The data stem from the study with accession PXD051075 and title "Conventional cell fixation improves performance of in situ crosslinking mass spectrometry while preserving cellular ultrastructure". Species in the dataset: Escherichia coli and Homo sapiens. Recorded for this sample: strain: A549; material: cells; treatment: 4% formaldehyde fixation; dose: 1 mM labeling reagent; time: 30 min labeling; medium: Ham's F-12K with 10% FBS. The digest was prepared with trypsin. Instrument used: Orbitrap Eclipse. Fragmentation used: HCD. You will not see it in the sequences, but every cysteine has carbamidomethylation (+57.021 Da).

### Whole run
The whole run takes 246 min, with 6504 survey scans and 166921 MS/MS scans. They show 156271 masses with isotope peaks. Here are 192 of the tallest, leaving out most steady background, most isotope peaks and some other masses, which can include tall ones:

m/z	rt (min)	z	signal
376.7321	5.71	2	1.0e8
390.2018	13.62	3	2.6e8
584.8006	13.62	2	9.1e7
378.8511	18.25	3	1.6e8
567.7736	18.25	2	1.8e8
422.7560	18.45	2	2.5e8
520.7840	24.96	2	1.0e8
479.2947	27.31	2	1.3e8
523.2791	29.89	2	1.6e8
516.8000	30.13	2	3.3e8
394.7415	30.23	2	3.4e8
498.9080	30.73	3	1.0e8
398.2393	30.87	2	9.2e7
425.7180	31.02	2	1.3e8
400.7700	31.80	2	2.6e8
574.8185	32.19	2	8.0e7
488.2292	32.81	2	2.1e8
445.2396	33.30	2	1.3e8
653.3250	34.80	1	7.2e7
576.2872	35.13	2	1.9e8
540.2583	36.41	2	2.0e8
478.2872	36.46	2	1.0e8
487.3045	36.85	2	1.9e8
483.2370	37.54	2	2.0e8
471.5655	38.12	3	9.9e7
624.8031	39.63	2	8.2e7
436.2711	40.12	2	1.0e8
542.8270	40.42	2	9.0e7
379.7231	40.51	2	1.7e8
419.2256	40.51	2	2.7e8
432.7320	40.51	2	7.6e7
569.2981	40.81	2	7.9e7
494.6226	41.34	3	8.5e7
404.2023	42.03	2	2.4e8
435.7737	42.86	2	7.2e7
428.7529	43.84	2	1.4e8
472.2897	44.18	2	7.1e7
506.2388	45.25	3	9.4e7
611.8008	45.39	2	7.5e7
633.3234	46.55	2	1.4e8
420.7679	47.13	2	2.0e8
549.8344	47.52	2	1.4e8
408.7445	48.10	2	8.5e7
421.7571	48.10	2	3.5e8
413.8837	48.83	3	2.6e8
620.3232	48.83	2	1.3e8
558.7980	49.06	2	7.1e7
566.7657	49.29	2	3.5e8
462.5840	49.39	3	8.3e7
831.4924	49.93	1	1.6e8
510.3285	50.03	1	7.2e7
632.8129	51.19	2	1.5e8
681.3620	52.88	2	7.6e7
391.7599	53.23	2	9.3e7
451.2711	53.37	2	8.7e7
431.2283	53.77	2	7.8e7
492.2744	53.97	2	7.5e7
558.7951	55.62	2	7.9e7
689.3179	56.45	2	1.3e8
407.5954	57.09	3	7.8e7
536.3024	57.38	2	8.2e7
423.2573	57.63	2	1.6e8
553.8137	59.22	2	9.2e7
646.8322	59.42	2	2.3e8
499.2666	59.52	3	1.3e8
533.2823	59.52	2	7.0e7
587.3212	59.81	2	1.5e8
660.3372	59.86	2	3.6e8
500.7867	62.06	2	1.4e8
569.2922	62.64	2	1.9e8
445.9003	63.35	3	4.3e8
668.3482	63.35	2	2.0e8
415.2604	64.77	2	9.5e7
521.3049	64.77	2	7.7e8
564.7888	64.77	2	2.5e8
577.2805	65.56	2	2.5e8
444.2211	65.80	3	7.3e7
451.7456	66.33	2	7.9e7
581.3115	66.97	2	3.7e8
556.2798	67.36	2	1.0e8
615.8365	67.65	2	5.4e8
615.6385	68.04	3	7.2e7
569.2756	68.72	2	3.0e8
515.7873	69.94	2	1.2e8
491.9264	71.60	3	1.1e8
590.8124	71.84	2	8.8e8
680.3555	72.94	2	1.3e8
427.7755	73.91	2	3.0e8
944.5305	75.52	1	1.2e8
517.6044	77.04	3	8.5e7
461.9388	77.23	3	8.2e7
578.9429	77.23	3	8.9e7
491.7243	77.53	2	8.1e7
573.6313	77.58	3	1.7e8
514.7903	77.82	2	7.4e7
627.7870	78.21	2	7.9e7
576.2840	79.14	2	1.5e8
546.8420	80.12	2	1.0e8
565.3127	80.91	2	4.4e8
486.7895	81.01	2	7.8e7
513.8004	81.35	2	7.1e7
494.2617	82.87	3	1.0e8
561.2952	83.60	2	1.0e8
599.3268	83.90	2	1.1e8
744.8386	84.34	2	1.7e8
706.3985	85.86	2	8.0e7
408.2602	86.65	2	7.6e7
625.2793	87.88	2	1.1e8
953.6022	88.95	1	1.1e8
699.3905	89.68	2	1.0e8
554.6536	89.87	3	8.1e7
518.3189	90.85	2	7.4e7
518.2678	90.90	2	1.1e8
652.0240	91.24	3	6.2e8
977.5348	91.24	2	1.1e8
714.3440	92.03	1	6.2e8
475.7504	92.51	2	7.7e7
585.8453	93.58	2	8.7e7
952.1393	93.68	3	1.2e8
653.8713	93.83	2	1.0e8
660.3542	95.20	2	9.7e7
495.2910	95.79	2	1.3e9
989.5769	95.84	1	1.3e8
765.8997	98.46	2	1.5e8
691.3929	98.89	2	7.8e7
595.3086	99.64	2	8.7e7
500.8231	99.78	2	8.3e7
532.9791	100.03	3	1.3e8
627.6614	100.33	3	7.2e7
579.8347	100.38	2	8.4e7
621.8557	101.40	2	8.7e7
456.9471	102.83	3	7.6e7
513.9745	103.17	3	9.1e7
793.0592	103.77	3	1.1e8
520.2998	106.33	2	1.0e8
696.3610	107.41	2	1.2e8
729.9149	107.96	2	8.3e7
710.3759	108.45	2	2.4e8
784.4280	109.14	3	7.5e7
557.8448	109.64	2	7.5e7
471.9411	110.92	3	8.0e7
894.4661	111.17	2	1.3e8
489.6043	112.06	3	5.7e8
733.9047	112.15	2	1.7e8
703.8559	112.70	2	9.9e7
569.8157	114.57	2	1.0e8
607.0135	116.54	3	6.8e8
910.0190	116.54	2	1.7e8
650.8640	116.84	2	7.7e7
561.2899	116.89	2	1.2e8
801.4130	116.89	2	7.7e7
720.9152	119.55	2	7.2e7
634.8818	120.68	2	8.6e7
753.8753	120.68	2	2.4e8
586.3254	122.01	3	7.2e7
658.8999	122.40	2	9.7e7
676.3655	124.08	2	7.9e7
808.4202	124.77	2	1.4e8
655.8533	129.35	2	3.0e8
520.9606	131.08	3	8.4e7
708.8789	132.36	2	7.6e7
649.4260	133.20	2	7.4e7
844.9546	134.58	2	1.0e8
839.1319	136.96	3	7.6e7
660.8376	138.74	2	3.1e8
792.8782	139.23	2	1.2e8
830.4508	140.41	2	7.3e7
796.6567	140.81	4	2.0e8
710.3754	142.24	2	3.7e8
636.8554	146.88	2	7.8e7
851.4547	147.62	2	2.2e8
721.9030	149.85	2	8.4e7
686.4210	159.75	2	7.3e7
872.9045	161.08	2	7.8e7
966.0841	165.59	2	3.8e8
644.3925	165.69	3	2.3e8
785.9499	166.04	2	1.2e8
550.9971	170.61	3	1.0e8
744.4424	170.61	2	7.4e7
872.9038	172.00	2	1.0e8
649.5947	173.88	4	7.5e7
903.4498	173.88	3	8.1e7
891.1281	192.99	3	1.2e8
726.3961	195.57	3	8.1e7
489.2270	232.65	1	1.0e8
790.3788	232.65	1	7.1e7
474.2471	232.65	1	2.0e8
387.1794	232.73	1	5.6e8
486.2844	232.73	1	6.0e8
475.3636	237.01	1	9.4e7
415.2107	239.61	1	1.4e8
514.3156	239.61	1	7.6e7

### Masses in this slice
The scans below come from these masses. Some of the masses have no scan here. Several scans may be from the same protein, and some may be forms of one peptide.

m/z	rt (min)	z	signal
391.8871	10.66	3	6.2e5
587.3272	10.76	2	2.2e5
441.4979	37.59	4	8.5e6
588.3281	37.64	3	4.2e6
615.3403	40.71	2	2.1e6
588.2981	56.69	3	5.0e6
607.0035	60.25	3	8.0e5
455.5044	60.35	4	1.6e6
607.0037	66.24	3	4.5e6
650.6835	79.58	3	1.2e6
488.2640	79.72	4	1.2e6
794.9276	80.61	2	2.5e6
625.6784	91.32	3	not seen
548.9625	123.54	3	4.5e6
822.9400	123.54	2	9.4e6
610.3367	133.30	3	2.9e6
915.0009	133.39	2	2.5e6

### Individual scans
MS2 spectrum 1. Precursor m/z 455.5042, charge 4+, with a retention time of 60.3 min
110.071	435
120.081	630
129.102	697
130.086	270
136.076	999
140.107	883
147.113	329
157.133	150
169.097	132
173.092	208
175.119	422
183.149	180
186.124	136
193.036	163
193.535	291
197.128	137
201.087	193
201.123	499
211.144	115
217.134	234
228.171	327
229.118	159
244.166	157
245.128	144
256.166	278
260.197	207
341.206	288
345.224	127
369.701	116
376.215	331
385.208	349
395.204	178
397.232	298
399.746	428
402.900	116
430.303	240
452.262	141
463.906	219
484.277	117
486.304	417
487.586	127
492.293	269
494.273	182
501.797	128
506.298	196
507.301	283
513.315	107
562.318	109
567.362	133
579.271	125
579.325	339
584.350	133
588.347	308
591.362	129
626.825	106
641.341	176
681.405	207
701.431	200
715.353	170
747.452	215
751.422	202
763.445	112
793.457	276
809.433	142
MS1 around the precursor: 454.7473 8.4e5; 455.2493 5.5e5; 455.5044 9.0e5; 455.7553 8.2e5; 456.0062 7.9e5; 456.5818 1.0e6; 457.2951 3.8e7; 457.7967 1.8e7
Putative IDs:
- K(prop)AEVEGKDLPEHAVLK (0.85)
- something else (0.15)
Source protein: Heterogeneous nuclear ribonucleoprotein U (HNRNPU, Q00839)
Assigned peaks: {"y1": 147.113, "y2": 260.197, "y4": 430.303, "y5": 567.362, "y7": 793.457, "y7++": 397.232, "y11+++": 402.900, "b2": 256.166, "b3": 385.208, "b4": 484.277, "b11++": 626.825, "b12+++": 463.906, "b13+++": 487.586, "y1-H2O": 129.102, "y1-NH3": 130.086, "y15-NH3++": 809.433, "a1": 157.133, "a2": 228.171, "immonium H": 110.071}

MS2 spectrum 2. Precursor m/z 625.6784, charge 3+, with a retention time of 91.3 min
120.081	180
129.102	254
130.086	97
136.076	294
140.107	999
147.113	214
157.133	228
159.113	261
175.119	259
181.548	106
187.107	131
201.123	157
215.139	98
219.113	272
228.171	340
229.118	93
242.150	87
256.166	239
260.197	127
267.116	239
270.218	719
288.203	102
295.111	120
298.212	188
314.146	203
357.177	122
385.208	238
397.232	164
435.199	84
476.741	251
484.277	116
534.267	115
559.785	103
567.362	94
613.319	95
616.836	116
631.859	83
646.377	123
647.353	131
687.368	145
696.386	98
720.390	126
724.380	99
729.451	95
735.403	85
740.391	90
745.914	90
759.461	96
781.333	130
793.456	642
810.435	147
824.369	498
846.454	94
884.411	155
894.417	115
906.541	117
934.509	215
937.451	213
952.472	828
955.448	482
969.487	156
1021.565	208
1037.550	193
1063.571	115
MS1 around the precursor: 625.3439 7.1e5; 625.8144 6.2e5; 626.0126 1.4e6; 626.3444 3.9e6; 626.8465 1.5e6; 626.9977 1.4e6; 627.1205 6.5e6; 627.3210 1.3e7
Against scan 1, this peptide measures about 56.03 Da heavier. The peaks in common include that scan's b2, b3, b4, y1, y2, y5, y7 and y7++.
Putative IDs:
- K(prop)AEVEGK(prop)DLPEHAVLK (0.85)
- something else (0.15)
Source protein: Heterogeneous nuclear ribonucleoprotein U (HNRNPU, Q00839)
Assigned peaks: {"y1": 147.113, "y2": 260.197, "y5": 567.362, "y7": 793.456, "y7++": 397.232, "y8": 906.541, "y9": 1021.565, "y11++": 631.859, "y12++": 696.386, "y13++": 745.914, "y14++": 810.435, "b2": 256.166, "b3": 385.208, "b4": 484.277, "b5": 613.319, "b8": 969.487, "y1-H2O": 129.102, "y1-NH3": 130.086, "y12-H2O++": 687.368, "a1": 157.133, "a2": 228.171, "int(GK(prop)D)": 357.177, "int(PEHA)": 435.199, "int(PEHAV)": 534.267, "int(PEHAVL)": 647.353}

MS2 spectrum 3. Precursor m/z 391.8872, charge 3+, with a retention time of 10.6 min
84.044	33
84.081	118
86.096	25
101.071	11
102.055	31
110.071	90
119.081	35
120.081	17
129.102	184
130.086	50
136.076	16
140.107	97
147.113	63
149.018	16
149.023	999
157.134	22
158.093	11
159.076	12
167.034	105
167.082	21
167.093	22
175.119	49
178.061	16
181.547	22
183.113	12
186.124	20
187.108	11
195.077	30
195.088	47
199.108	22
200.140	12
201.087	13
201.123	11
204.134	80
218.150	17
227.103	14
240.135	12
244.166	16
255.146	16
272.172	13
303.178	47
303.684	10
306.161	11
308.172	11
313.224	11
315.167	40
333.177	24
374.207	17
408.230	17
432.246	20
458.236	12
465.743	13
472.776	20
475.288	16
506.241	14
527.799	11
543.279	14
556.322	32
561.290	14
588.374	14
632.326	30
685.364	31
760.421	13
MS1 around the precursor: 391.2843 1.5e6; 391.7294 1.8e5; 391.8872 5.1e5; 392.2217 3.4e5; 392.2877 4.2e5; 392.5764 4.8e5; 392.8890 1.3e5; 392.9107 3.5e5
Putative IDs:
- TQK(prop)KAEVEGK (0.80)
- TQKK(prop)AEVEGK (0.05)
Source protein: Heterogeneous nuclear ribonucleoprotein U (HNRNPU, Q00839)
Assigned peaks, assuming the first: {"y1": 147.113, "y2": 204.134, "y3": 333.177, "y3++": 167.093, "y4": 432.246, "y5": 561.290, "y6": 632.326, "y7": 760.421, "y8++": 472.776, "y1-H2O": 129.102, "y1-NH3": 130.086, "y2-H2O": 186.124, "y2-NH3": 187.108, "y3-H2O": 315.167, "y5-H2O": 543.279, "y9-H2O++": 527.799, "b3-NH3++": 199.108, "immonium E-H2O": 84.044, "immonium K-NH3": 84.081, "immonium Q": 101.071, "immonium E": 102.055}

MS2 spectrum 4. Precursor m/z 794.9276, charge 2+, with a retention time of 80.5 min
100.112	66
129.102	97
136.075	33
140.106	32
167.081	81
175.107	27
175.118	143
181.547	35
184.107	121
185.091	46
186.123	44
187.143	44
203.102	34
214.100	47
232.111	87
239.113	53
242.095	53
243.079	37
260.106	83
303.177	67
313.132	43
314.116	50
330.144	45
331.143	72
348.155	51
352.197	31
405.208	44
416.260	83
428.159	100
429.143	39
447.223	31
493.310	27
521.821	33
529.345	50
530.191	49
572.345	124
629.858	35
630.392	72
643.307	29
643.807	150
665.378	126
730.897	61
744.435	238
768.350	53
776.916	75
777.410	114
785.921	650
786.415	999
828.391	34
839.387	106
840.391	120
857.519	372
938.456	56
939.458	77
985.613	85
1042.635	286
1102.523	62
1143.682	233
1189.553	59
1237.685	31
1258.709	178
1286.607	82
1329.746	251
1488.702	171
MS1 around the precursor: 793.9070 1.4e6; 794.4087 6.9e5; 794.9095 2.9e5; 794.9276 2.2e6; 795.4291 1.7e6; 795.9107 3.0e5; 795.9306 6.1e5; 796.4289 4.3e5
Putative IDs:
- QMADTGKLNTLLQR (0.99)
Source protein: Heterogeneous nuclear ribonucleoprotein U (HNRNPU, Q00839)
Assigned peaks: {"y1": 175.118, "y2": 303.177, "y3": 416.260, "y4": 529.345, "y5": 630.392, "y6": 744.435, "y7": 857.519, "y8": 985.613, "y8++": 493.310, "y9": 1042.635, "y9++": 521.821, "y10": 1143.682, "y10++": 572.345, "y11": 1258.709, "y11++": 629.858, "y12": 1329.746, "y12++": 665.378, "y13++": 730.897, "b2": 260.106, "b3": 331.143, "b2-H2O": 242.095, "b2-NH3": 243.079, "b3-H2O": 313.132, "b3-NH3": 314.116, "b4-H2O": 428.159, "b4-NH3": 429.143, "b5-NH3": 530.191, "b8-NH3": 828.391, "a2": 232.111, "prec-H2O++": 785.921, "prec-NH3++": 786.415, "int(GK)": 186.123}

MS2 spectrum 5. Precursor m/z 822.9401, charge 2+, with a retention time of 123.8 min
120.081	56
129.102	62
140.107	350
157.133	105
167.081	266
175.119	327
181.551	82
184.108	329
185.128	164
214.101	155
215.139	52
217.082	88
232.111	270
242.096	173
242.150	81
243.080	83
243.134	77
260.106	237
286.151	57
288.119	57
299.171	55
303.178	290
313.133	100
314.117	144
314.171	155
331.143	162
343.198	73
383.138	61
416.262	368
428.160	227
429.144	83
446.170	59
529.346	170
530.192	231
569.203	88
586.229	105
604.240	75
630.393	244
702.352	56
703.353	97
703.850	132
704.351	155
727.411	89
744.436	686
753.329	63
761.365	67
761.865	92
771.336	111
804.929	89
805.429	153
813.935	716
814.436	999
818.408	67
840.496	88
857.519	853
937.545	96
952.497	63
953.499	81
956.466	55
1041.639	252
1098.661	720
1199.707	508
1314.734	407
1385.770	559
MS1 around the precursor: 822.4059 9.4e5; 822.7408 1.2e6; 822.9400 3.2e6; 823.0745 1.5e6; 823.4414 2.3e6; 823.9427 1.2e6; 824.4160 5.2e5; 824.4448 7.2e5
Against scan 4, this peptide measures about 56.03 Da heavier. Recurring here: that scan's b3, y1, y2, y3, y4, y5, y6 and y7. Shifted by that mass: that scan's y8 to 1041.639, y9 to 1098.661, y10 to 1199.707, y11 to 1314.734, y12 to 1385.770.
Putative IDs:
- QMADTGK(prop)LNTLLQR (0.90)
Source protein: Heterogeneous nuclear ribonucleoprotein U (HNRNPU, Q00839)
Assigned peaks: {"y1": 175.119, "y2": 303.178, "y3": 416.262, "y4": 529.346, "y5": 630.393, "y6": 744.436, "y7": 857.519, "y8": 1041.639, "y9": 1098.661, "y10": 1199.707, "y11": 1314.734, "y12": 1385.770, "b2": 260.106, "b3": 331.143, "b4": 446.170, "b6": 604.240, "y2-NH3": 286.151, "y6-NH3": 727.411, "y7-NH3": 840.496, "b2-H2O": 242.096, "b2-NH3": 243.080, "b3-H2O": 313.133, "b3-NH3": 314.117, "b4-H2O": 428.160, "b4-NH3": 429.144, "b5-NH3": 530.192, "b6-H2O": 586.229, "b7-NH3": 771.336, "a2": 232.111, "prec-H2O++": 813.935, "int(TL)": 215.139, "int(DT)": 217.082, "int(GK(prop))": 242.150, "int(ADT)": 288.119, "int(TGK(prop))": 343.198, "prec-H2O++ M+1": 814.436}

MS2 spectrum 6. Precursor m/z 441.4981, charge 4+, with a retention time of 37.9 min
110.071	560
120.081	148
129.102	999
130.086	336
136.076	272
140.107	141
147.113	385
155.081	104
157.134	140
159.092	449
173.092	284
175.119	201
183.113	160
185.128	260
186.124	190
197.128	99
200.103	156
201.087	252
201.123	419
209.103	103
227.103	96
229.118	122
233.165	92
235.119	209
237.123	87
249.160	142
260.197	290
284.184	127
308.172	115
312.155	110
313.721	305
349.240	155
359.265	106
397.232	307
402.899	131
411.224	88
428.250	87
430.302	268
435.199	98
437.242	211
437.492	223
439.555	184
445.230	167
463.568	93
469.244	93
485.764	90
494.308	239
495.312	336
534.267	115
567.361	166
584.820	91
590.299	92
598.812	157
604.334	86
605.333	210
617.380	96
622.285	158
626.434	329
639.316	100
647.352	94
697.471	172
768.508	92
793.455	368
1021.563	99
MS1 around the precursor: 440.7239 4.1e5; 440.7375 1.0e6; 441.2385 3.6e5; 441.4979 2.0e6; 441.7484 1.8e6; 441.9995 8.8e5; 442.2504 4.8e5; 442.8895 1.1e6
Relative to scan 1, the neutral mass is about 56.02 Da lighter. The peaks in common include scan 1's y1, y2, y4, y5, y7, y7++ and y11+++. Shifted by that mass, divided by the ion's charge: that scan's b4 to 428.250, b11++ to 598.812, b12+++ to 445.230.
Putative IDs:
- KAEVEGKDLPEHAVLK (0.99)
Source protein: Heterogeneous nuclear ribonucleoprotein U (HNRNPU, Q00839)
Assigned peaks: {"y1": 147.113, "y2": 260.197, "y3": 359.265, "y4": 430.302, "y5": 567.361, "y5++": 284.184, "y7": 793.455, "y7++": 397.232, "y9": 1021.563, "y11+++": 402.899, "b4": 428.250, "b9++": 485.764, "b11++": 598.812, "b12+++": 445.230, "y1-H2O": 129.102, "y1-NH3": 130.086, "b2-NH3": 183.113, "b3-NH3": 312.155, "b4-NH3": 411.224, "b11-NH3++": 590.299, "prec-NH3++++": 437.242, "int(HAV)": 308.172, "int(PEHA)": 435.199, "int(PEHAV)": 534.267, "int(PEHAVL)": 647.352, "immonium H": 110.071, "prec-NH3++++ M+1": 437.492}

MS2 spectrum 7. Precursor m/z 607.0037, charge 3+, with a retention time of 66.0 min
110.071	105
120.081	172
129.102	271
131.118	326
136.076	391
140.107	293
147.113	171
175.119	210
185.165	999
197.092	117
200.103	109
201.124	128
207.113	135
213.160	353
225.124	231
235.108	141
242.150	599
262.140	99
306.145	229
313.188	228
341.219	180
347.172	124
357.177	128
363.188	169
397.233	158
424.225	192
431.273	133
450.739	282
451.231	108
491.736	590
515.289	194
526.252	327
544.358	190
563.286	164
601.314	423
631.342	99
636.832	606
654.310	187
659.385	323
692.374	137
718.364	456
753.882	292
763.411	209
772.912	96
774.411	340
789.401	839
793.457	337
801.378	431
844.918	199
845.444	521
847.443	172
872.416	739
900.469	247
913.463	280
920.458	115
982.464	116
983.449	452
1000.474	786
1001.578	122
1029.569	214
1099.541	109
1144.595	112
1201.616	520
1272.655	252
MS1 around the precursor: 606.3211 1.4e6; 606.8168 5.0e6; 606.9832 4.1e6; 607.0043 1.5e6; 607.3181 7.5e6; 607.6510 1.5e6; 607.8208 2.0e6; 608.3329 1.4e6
Putative IDs:
- K(prop)AEVEGKDLPEHAVLK (0.20)
- KAEVEGK(prop)DLPEHAVLK (0.05)
- something else (0.75)
Source protein: Heterogeneous nuclear ribonucleoprotein U (HNRNPU, Q00839), if the peptide is right
Assigned peaks, assuming the first: {"y1": 147.113, "y7": 793.457, "y7++": 397.233, "b8": 913.463, "y1-H2O": 129.102, "immonium H": 110.071}

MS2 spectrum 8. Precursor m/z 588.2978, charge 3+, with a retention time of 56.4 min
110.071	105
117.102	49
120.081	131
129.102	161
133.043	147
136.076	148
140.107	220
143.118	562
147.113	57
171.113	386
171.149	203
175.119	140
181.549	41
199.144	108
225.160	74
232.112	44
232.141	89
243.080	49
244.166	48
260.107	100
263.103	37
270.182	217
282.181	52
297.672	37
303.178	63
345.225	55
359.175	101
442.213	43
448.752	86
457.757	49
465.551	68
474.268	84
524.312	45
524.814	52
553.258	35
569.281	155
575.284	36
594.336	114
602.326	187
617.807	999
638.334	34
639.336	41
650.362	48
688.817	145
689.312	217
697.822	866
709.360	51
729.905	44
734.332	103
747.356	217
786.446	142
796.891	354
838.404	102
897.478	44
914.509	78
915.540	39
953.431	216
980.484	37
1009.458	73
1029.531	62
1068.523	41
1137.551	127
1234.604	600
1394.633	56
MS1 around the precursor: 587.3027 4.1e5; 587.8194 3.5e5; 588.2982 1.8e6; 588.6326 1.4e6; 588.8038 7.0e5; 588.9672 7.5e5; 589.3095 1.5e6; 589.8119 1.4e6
Putative IDs:
- AVVVCPK(prop)DEDYKQR (0.90)
Source protein: Heterogeneous nuclear ribonucleoprotein U (HNRNPU, Q00839)
Assigned peaks: {"y1": 175.119, "y2": 303.178, "y4": 594.336, "y4++": 297.672, "y5": 709.360, "y6": 838.404, "y7": 953.431, "y8": 1137.551, "y8++": 569.281, "y9": 1234.604, "y9++": 617.807, "y10": 1394.633, "y10++": 697.822, "y11++": 747.356, "y12++": 796.891, "b2": 171.113, "b3": 270.182, "y10-H2O++": 688.817, "y10-NH3++": 689.312, "a2": 143.118, "int(VV-CO)": 171.149, "int(VV)": 199.144, "int(VC-CO)": 232.112, "int(VC)": 260.107, "int(PK(prop))": 282.181, "int(VVC)": 359.175, "int(CPK(prop))": 442.213, "immonium C(cam)": 133.043, "immonium Y": 136.076}

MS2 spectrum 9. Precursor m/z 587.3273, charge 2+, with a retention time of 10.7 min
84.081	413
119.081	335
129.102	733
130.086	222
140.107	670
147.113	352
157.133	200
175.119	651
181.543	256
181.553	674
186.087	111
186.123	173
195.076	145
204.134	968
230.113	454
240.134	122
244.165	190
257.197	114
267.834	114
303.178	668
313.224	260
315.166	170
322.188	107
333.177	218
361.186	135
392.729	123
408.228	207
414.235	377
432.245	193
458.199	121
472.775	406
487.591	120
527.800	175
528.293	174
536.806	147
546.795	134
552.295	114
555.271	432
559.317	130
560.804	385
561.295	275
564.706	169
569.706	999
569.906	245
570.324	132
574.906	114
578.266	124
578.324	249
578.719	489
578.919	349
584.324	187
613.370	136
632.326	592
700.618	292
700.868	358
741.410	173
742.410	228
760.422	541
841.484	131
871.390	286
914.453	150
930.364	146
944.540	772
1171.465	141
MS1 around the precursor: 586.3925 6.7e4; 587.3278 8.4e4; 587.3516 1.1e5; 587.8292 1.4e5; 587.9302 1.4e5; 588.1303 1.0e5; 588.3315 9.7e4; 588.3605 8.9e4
Putative IDs:
- TQK(prop)KAEVEGK (0.90)
Source protein: Heterogeneous nuclear ribonucleoprotein U (HNRNPU, Q00839)
Assigned peaks: {"y1": 147.113, "y2": 204.134, "y3": 333.177, "y4": 432.245, "y5": 561.295, "y6": 632.326, "y7": 760.422, "y8": 944.540, "y8++": 472.775, "y9++": 536.806, "b2": 230.113, "b3": 414.235, "b5": 613.370, "b6": 742.410, "b7": 841.484, "y1-H2O": 129.102, "y1-NH3": 130.086, "y2-H2O": 186.123, "y3-H2O": 315.166, "y9-H2O++": 527.800, "y9-NH3++": 528.293, "prec-H2O++": 578.324, "immonium K-NH3": 84.081}

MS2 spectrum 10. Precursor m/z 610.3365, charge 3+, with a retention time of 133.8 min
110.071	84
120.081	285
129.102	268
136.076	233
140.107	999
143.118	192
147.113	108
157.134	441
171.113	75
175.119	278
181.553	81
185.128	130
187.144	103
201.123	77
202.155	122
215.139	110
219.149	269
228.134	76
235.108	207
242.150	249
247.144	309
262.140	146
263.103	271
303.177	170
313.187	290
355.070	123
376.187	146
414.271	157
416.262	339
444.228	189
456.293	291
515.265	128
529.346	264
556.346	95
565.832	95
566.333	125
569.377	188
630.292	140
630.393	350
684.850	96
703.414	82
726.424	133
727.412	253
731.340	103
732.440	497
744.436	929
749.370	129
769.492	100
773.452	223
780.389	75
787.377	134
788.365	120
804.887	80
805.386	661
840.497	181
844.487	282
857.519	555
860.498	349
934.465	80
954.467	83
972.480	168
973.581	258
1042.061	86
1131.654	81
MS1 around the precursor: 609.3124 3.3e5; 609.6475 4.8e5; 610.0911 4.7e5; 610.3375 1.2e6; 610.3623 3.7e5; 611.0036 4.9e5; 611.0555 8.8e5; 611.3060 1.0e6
Compared with scan 5, this peptide measures about 184.12 Da heavier. The peaks in common include scan 5's y1, y2, y3, y4, y5, y6 and y7. Moved by the same mass: scan 5's b2 to 444.228 (b3 here), b3 to 515.265 (b4 here), b4 to 630.292 (b5 here), b6 to 788.365 (b7 here).
Putative IDs:
- (prop)-KQMADTGK(prop)LNTLLQR (0.70)
- K(prop)QMADTGK(prop)LNTLLQR (0.20)
- something else (0.10)
Source protein: Heterogeneous nuclear ribonucleoprotein U (HNRNPU, Q00839)
Assigned peaks, assuming the first: {"y1": 175.119, "y2": 303.177, "y3": 416.262, "y4": 529.346, "y5": 630.393, "y6": 744.436, "y7": 857.519, "b1": 185.128, "b2": 313.187, "b3": 444.228, "b4": 515.265, "b5": 630.292, "b6": 731.340, "b7": 788.365, "b8": 972.480, "y6-H2O": 726.424, "y6-NH3": 727.412, "y7-NH3": 840.497, "b8-H2O": 954.467, "a1": 157.134}

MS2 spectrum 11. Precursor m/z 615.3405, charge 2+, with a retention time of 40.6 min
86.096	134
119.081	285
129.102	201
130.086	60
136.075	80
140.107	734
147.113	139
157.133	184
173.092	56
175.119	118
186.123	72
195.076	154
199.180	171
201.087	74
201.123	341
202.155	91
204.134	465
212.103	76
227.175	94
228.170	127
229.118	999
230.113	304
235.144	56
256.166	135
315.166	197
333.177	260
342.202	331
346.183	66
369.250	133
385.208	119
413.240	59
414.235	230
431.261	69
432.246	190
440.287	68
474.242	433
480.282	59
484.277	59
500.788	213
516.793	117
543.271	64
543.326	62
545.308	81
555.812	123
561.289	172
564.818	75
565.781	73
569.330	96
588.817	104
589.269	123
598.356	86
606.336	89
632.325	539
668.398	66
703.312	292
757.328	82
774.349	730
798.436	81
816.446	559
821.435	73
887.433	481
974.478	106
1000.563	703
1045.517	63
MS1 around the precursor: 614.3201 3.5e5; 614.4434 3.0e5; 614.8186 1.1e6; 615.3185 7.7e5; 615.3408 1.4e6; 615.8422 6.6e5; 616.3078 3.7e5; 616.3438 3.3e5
Relative to scan 9, the neutral mass is about 56.03 Da heavier. The peaks in common include that scan's b2, b3, y1, y2, y3, y4, y5 and y6. Shifted by that mass, divided by the ion's charge: scan 9's b6 to 798.436, y7 to 816.446, y8 to 1000.563, y8++ to 500.788, y9++ to 564.818.
Putative IDs:
- TQK(prop)K(prop)AEVEGK (0.90)
Source protein: Heterogeneous nuclear ribonucleoprotein U (HNRNPU, Q00839)
Assigned peaks: {"y1": 147.113, "y2": 204.134, "y3": 333.177, "y4": 432.246, "y5": 561.289, "y6": 632.325, "y7": 816.446, "y8": 1000.563, "y8++": 500.788, "y9++": 564.818, "b2": 230.113, "b3": 414.235, "b4": 598.356, "b6": 798.436, "y1-H2O": 129.102, "y1-NH3": 130.086, "y2-H2O": 186.123, "y3-H2O": 315.166, "y9-H2O++": 555.812, "b2-H2O": 212.103, "prec-H2O++": 606.336, "int(K(prop)AE)": 385.208, "int(K(prop)K(prop)A)": 440.287, "int(K(prop)AEV)": 484.277, "int(K(prop)K(prop)AE)": 569.330}

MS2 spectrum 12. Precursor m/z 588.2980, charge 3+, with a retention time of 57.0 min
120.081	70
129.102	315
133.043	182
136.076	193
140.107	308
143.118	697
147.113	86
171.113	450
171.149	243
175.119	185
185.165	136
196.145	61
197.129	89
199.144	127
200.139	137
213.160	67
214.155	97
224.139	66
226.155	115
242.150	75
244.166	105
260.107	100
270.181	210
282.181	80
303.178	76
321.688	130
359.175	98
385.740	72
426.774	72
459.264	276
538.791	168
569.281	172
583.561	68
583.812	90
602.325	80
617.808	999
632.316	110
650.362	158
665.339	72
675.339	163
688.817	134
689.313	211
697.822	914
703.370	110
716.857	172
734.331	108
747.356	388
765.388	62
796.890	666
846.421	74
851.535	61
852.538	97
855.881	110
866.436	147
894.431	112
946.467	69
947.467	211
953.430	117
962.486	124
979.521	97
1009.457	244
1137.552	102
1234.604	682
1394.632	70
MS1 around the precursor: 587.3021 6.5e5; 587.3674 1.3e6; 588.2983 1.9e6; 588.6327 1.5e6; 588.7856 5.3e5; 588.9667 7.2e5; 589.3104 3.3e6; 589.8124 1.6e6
The same precursor as scan 8. A modification may sit on another residue here, which would move the fragments between the two sites. Shared peaks include that scan's y8, y8++, y9, y9++, y10, y10++, y11++ and y12++.
Putative IDs:
- AVVVCPKDEDYK(prop)QR (0.75)
- something else (0.25)
Source protein: Heterogeneous nuclear ribonucleoprotein U (HNRNPU, Q00839), if the peptide is right
Assigned peaks: {"y1": 175.119, "y2": 303.178, "y4": 650.362, "y5": 765.388, "y6": 894.431, "y7": 1009.457, "y8": 1137.552, "y8++": 569.281, "y9": 1234.604, "y9++": 617.808, "y10": 1394.632, "y10++": 697.822, "y11++": 747.356, "y12++": 796.890, "y13++": 846.421, "b2": 171.113, "b3": 270.181, "y10-H2O++": 688.817, "y10-NH3++": 689.313, "a2": 143.118, "int(VV-CO)": 171.149, "int(VV)": 199.144, "int(PK)": 226.155, "int(VC)": 260.107, "int(VVC)": 359.175, "immonium C(cam)": 133.043, "immonium Y": 136.076}

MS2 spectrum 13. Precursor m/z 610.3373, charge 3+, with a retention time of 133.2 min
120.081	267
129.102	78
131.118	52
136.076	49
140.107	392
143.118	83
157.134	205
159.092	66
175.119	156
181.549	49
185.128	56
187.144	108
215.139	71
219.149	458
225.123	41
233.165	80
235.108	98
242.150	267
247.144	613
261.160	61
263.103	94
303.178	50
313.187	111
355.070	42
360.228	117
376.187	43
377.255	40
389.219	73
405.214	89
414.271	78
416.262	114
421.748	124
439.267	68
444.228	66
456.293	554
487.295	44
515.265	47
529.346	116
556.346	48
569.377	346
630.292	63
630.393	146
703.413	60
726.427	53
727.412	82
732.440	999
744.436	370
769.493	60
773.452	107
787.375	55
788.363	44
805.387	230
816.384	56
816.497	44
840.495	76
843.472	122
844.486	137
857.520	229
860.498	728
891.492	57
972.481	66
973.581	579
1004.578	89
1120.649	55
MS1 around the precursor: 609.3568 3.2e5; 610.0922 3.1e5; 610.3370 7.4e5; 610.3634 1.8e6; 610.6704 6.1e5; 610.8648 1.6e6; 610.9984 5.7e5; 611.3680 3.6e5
Compared with scan 5, this peptide measures about 184.12 Da heavier. The peaks in common include scan 5's y1, y2, y3, y4, y5, y6 and y7. Shifted by that mass: that scan's b2 to 444.228 (b3 here), b3 to 515.265 (b4 here), b4 to 630.292 (b5 here), b6 to 788.363 (b7 here).
Putative IDs:
- K(prop)QMADTGK(prop)LNTLLQR (0.70)
- (prop)-KQMADTGK(prop)LNTLLQR (0.20)
Source protein: Heterogeneous nuclear ribonucleoprotein U (HNRNPU, Q00839)
Assigned peaks, assuming the first: {"y1": 175.119, "y2": 303.178, "y3": 416.262, "y4": 529.346, "y5": 630.393, "y6": 744.436, "y7": 857.520, "b2": 313.187, "b3": 444.228, "b4": 515.265, "b5": 630.292, "b7": 788.363, "b8": 972.481, "y6-H2O": 726.427, "y6-NH3": 727.412, "y7-NH3": 840.495, "a1": 157.134}

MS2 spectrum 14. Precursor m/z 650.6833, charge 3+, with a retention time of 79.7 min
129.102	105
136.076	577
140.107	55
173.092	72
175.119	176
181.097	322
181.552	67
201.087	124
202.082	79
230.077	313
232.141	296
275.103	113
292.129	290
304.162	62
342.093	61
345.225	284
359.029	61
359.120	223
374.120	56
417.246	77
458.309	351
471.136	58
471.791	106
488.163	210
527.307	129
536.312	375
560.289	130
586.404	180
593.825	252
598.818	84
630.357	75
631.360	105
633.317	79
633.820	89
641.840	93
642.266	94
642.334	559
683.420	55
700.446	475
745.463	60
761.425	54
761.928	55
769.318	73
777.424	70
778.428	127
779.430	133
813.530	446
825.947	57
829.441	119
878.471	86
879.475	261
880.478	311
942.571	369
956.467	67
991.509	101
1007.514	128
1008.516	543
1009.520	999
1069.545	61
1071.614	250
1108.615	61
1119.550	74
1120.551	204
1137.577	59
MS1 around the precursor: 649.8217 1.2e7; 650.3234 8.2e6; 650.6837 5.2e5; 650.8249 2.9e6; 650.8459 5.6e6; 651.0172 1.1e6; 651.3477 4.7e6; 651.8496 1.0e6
Putative IDs:
- AEVEGKDLPEHAVLK(prop)MK (0.25)
- something else (0.75)
Source protein: Heterogeneous nuclear ribonucleoprotein U (HNRNPU, Q00839), if the peptide is right
Assigned peaks: {"y6": 745.463, "y9": 1108.615, "y13++": 761.425, "y14++": 825.947, "b2": 201.087, "y1-H2O": 129.102, "a2": 173.092, "y13++ M+1": 761.928}

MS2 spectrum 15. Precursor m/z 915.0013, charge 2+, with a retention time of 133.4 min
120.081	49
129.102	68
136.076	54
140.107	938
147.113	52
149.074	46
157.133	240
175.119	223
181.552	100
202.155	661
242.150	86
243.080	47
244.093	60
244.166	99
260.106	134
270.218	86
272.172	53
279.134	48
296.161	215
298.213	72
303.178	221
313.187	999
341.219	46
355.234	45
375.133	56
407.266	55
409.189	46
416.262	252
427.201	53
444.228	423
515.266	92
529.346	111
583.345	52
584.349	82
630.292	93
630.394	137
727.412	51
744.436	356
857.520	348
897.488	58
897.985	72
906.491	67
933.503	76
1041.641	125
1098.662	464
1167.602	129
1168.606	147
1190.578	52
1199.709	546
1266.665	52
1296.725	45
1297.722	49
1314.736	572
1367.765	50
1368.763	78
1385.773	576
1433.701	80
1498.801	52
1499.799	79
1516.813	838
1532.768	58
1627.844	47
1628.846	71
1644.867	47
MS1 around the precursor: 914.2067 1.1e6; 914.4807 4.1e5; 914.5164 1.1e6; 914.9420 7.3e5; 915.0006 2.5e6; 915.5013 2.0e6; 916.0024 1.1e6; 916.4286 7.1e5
Against scan 5, this peptide measures about 184.12 Da heavier. The peaks in common include that scan's y5, y6, y7, y8, y9, y10, y11 and y12. Moved by the same mass: scan 5's b2 to 444.228 (b3 here), b3 to 515.266 (b4 here), b4 to 630.292 (b5 here).
Putative IDs:
- K(prop)QMADTGK(prop)LNTLLQR (0.90)
Source protein: Heterogeneous nuclear ribonucleoprotein U (HNRNPU, Q00839)
Assigned peaks: {"y1": 175.119, "y2": 303.178, "y3": 416.262, "y4": 529.346, "y5": 630.394, "y6": 744.436, "y7": 857.520, "y8": 1041.641, "y9": 1098.662, "y10": 1199.709, "y11": 1314.736, "y12": 1385.773, "y13": 1516.813, "y14": 1644.867, "b2": 313.187, "b3": 444.228, "b4": 515.266, "b5": 630.292, "y6-NH3": 727.412, "y11-H2O": 1296.725, "y11-NH3": 1297.722, "y12-H2O": 1367.765, "y13-H2O": 1498.801, "y13-NH3": 1499.799, "y14-NH3": 1627.844, "b2-NH3": 296.161, "b3-NH3": 427.201, "a1": 157.133, "prec-NH3++": 906.491, "int(GK(prop))": 242.150, "int(QM)": 260.106, "int(K(prop)L-CO)": 270.218, "int(K(prop)L)": 298.213, "int(GK(prop)L)": 355.234, "y12-H2O M+1": 1368.763, "y14-NH3 M+1": 1628.846}

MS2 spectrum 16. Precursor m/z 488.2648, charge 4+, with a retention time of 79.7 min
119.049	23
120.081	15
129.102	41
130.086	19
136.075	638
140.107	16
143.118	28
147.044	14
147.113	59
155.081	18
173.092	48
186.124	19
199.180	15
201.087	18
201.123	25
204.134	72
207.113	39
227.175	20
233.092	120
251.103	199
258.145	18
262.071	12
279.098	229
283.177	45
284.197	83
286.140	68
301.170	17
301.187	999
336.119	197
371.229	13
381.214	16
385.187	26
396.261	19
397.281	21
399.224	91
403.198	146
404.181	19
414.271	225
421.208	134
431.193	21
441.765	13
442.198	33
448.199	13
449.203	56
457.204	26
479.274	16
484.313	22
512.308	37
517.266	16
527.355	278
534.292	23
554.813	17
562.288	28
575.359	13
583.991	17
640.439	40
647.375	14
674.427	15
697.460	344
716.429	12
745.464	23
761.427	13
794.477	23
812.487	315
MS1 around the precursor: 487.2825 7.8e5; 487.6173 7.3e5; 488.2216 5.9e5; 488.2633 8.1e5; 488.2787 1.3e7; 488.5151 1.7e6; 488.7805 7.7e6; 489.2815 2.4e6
Putative IDs:
- AEVEGKDLPEHAVLK(prop)MK (0.40)
- something else (0.60)
Source protein: Heterogeneous nuclear ribonucleoprotein U (HNRNPU, Q00839), if the peptide is right
Assigned peaks: {"y1": 147.113, "y4": 575.359, "y5": 674.427, "y6": 745.464, "y7++": 441.765, "y9++": 554.813, "y13++": 761.427, "y15+++": 583.991, "b2": 201.087, "y1-H2O": 129.102, "y1-NH3": 130.086, "a2": 173.092}

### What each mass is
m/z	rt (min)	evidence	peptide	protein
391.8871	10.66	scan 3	TQK(prop)KAEVEGK (site uncertain)	HNRNPU
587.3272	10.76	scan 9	TQK(prop)KAEVEGK	HNRNPU
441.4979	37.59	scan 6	KAEVEGKDLPEHAVLK	HNRNPU
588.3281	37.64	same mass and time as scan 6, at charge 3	KAEVEGKDLPEHAVLK	HNRNPU
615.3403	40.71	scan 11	TQK(prop)K(prop)AEVEGK	HNRNPU
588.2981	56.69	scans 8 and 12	AVVVCPK(prop)DEDYKQR	HNRNPU
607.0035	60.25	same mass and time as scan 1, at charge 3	K(prop)AEVEGKDLPEHAVLK	HNRNPU
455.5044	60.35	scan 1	K(prop)AEVEGKDLPEHAVLK	HNRNPU
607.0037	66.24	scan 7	K(prop)AEVEGKDLPEHAVLK (only a guess)	HNRNPU, if the peptide is right
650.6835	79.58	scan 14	AEVEGKDLPEHAVLK(prop)MK (only a guess)	HNRNPU, if the peptide is right
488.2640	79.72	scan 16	AEVEGKDLPEHAVLK(prop)MK (only a guess)	HNRNPU, if the peptide is right
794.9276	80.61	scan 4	QMADTGKLNTLLQR	HNRNPU
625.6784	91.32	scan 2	K(prop)AEVEGK(prop)DLPEHAVLK	HNRNPU
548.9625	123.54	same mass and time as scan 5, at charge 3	QMADTGK(prop)LNTLLQR	HNRNPU
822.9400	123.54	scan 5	QMADTGK(prop)LNTLLQR	HNRNPU
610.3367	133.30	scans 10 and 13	(prop)-KQMADTGK(prop)LNTLLQR (site uncertain)	HNRNPU
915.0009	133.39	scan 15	K(prop)QMADTGK(prop)LNTLLQR	HNRNPU

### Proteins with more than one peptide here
- Scans 1, 2, 3, 4, 5, 6, 8, 9, 10, 11, 13 and 15: 5 peptides of Heterogeneous nuclear ribonucleoprotein U (HNRNPU, Q00839). These scans cover residues 544-558 and 603-635 of its 825 residues. Scans 7, 12, 14 and 16 may belong here too.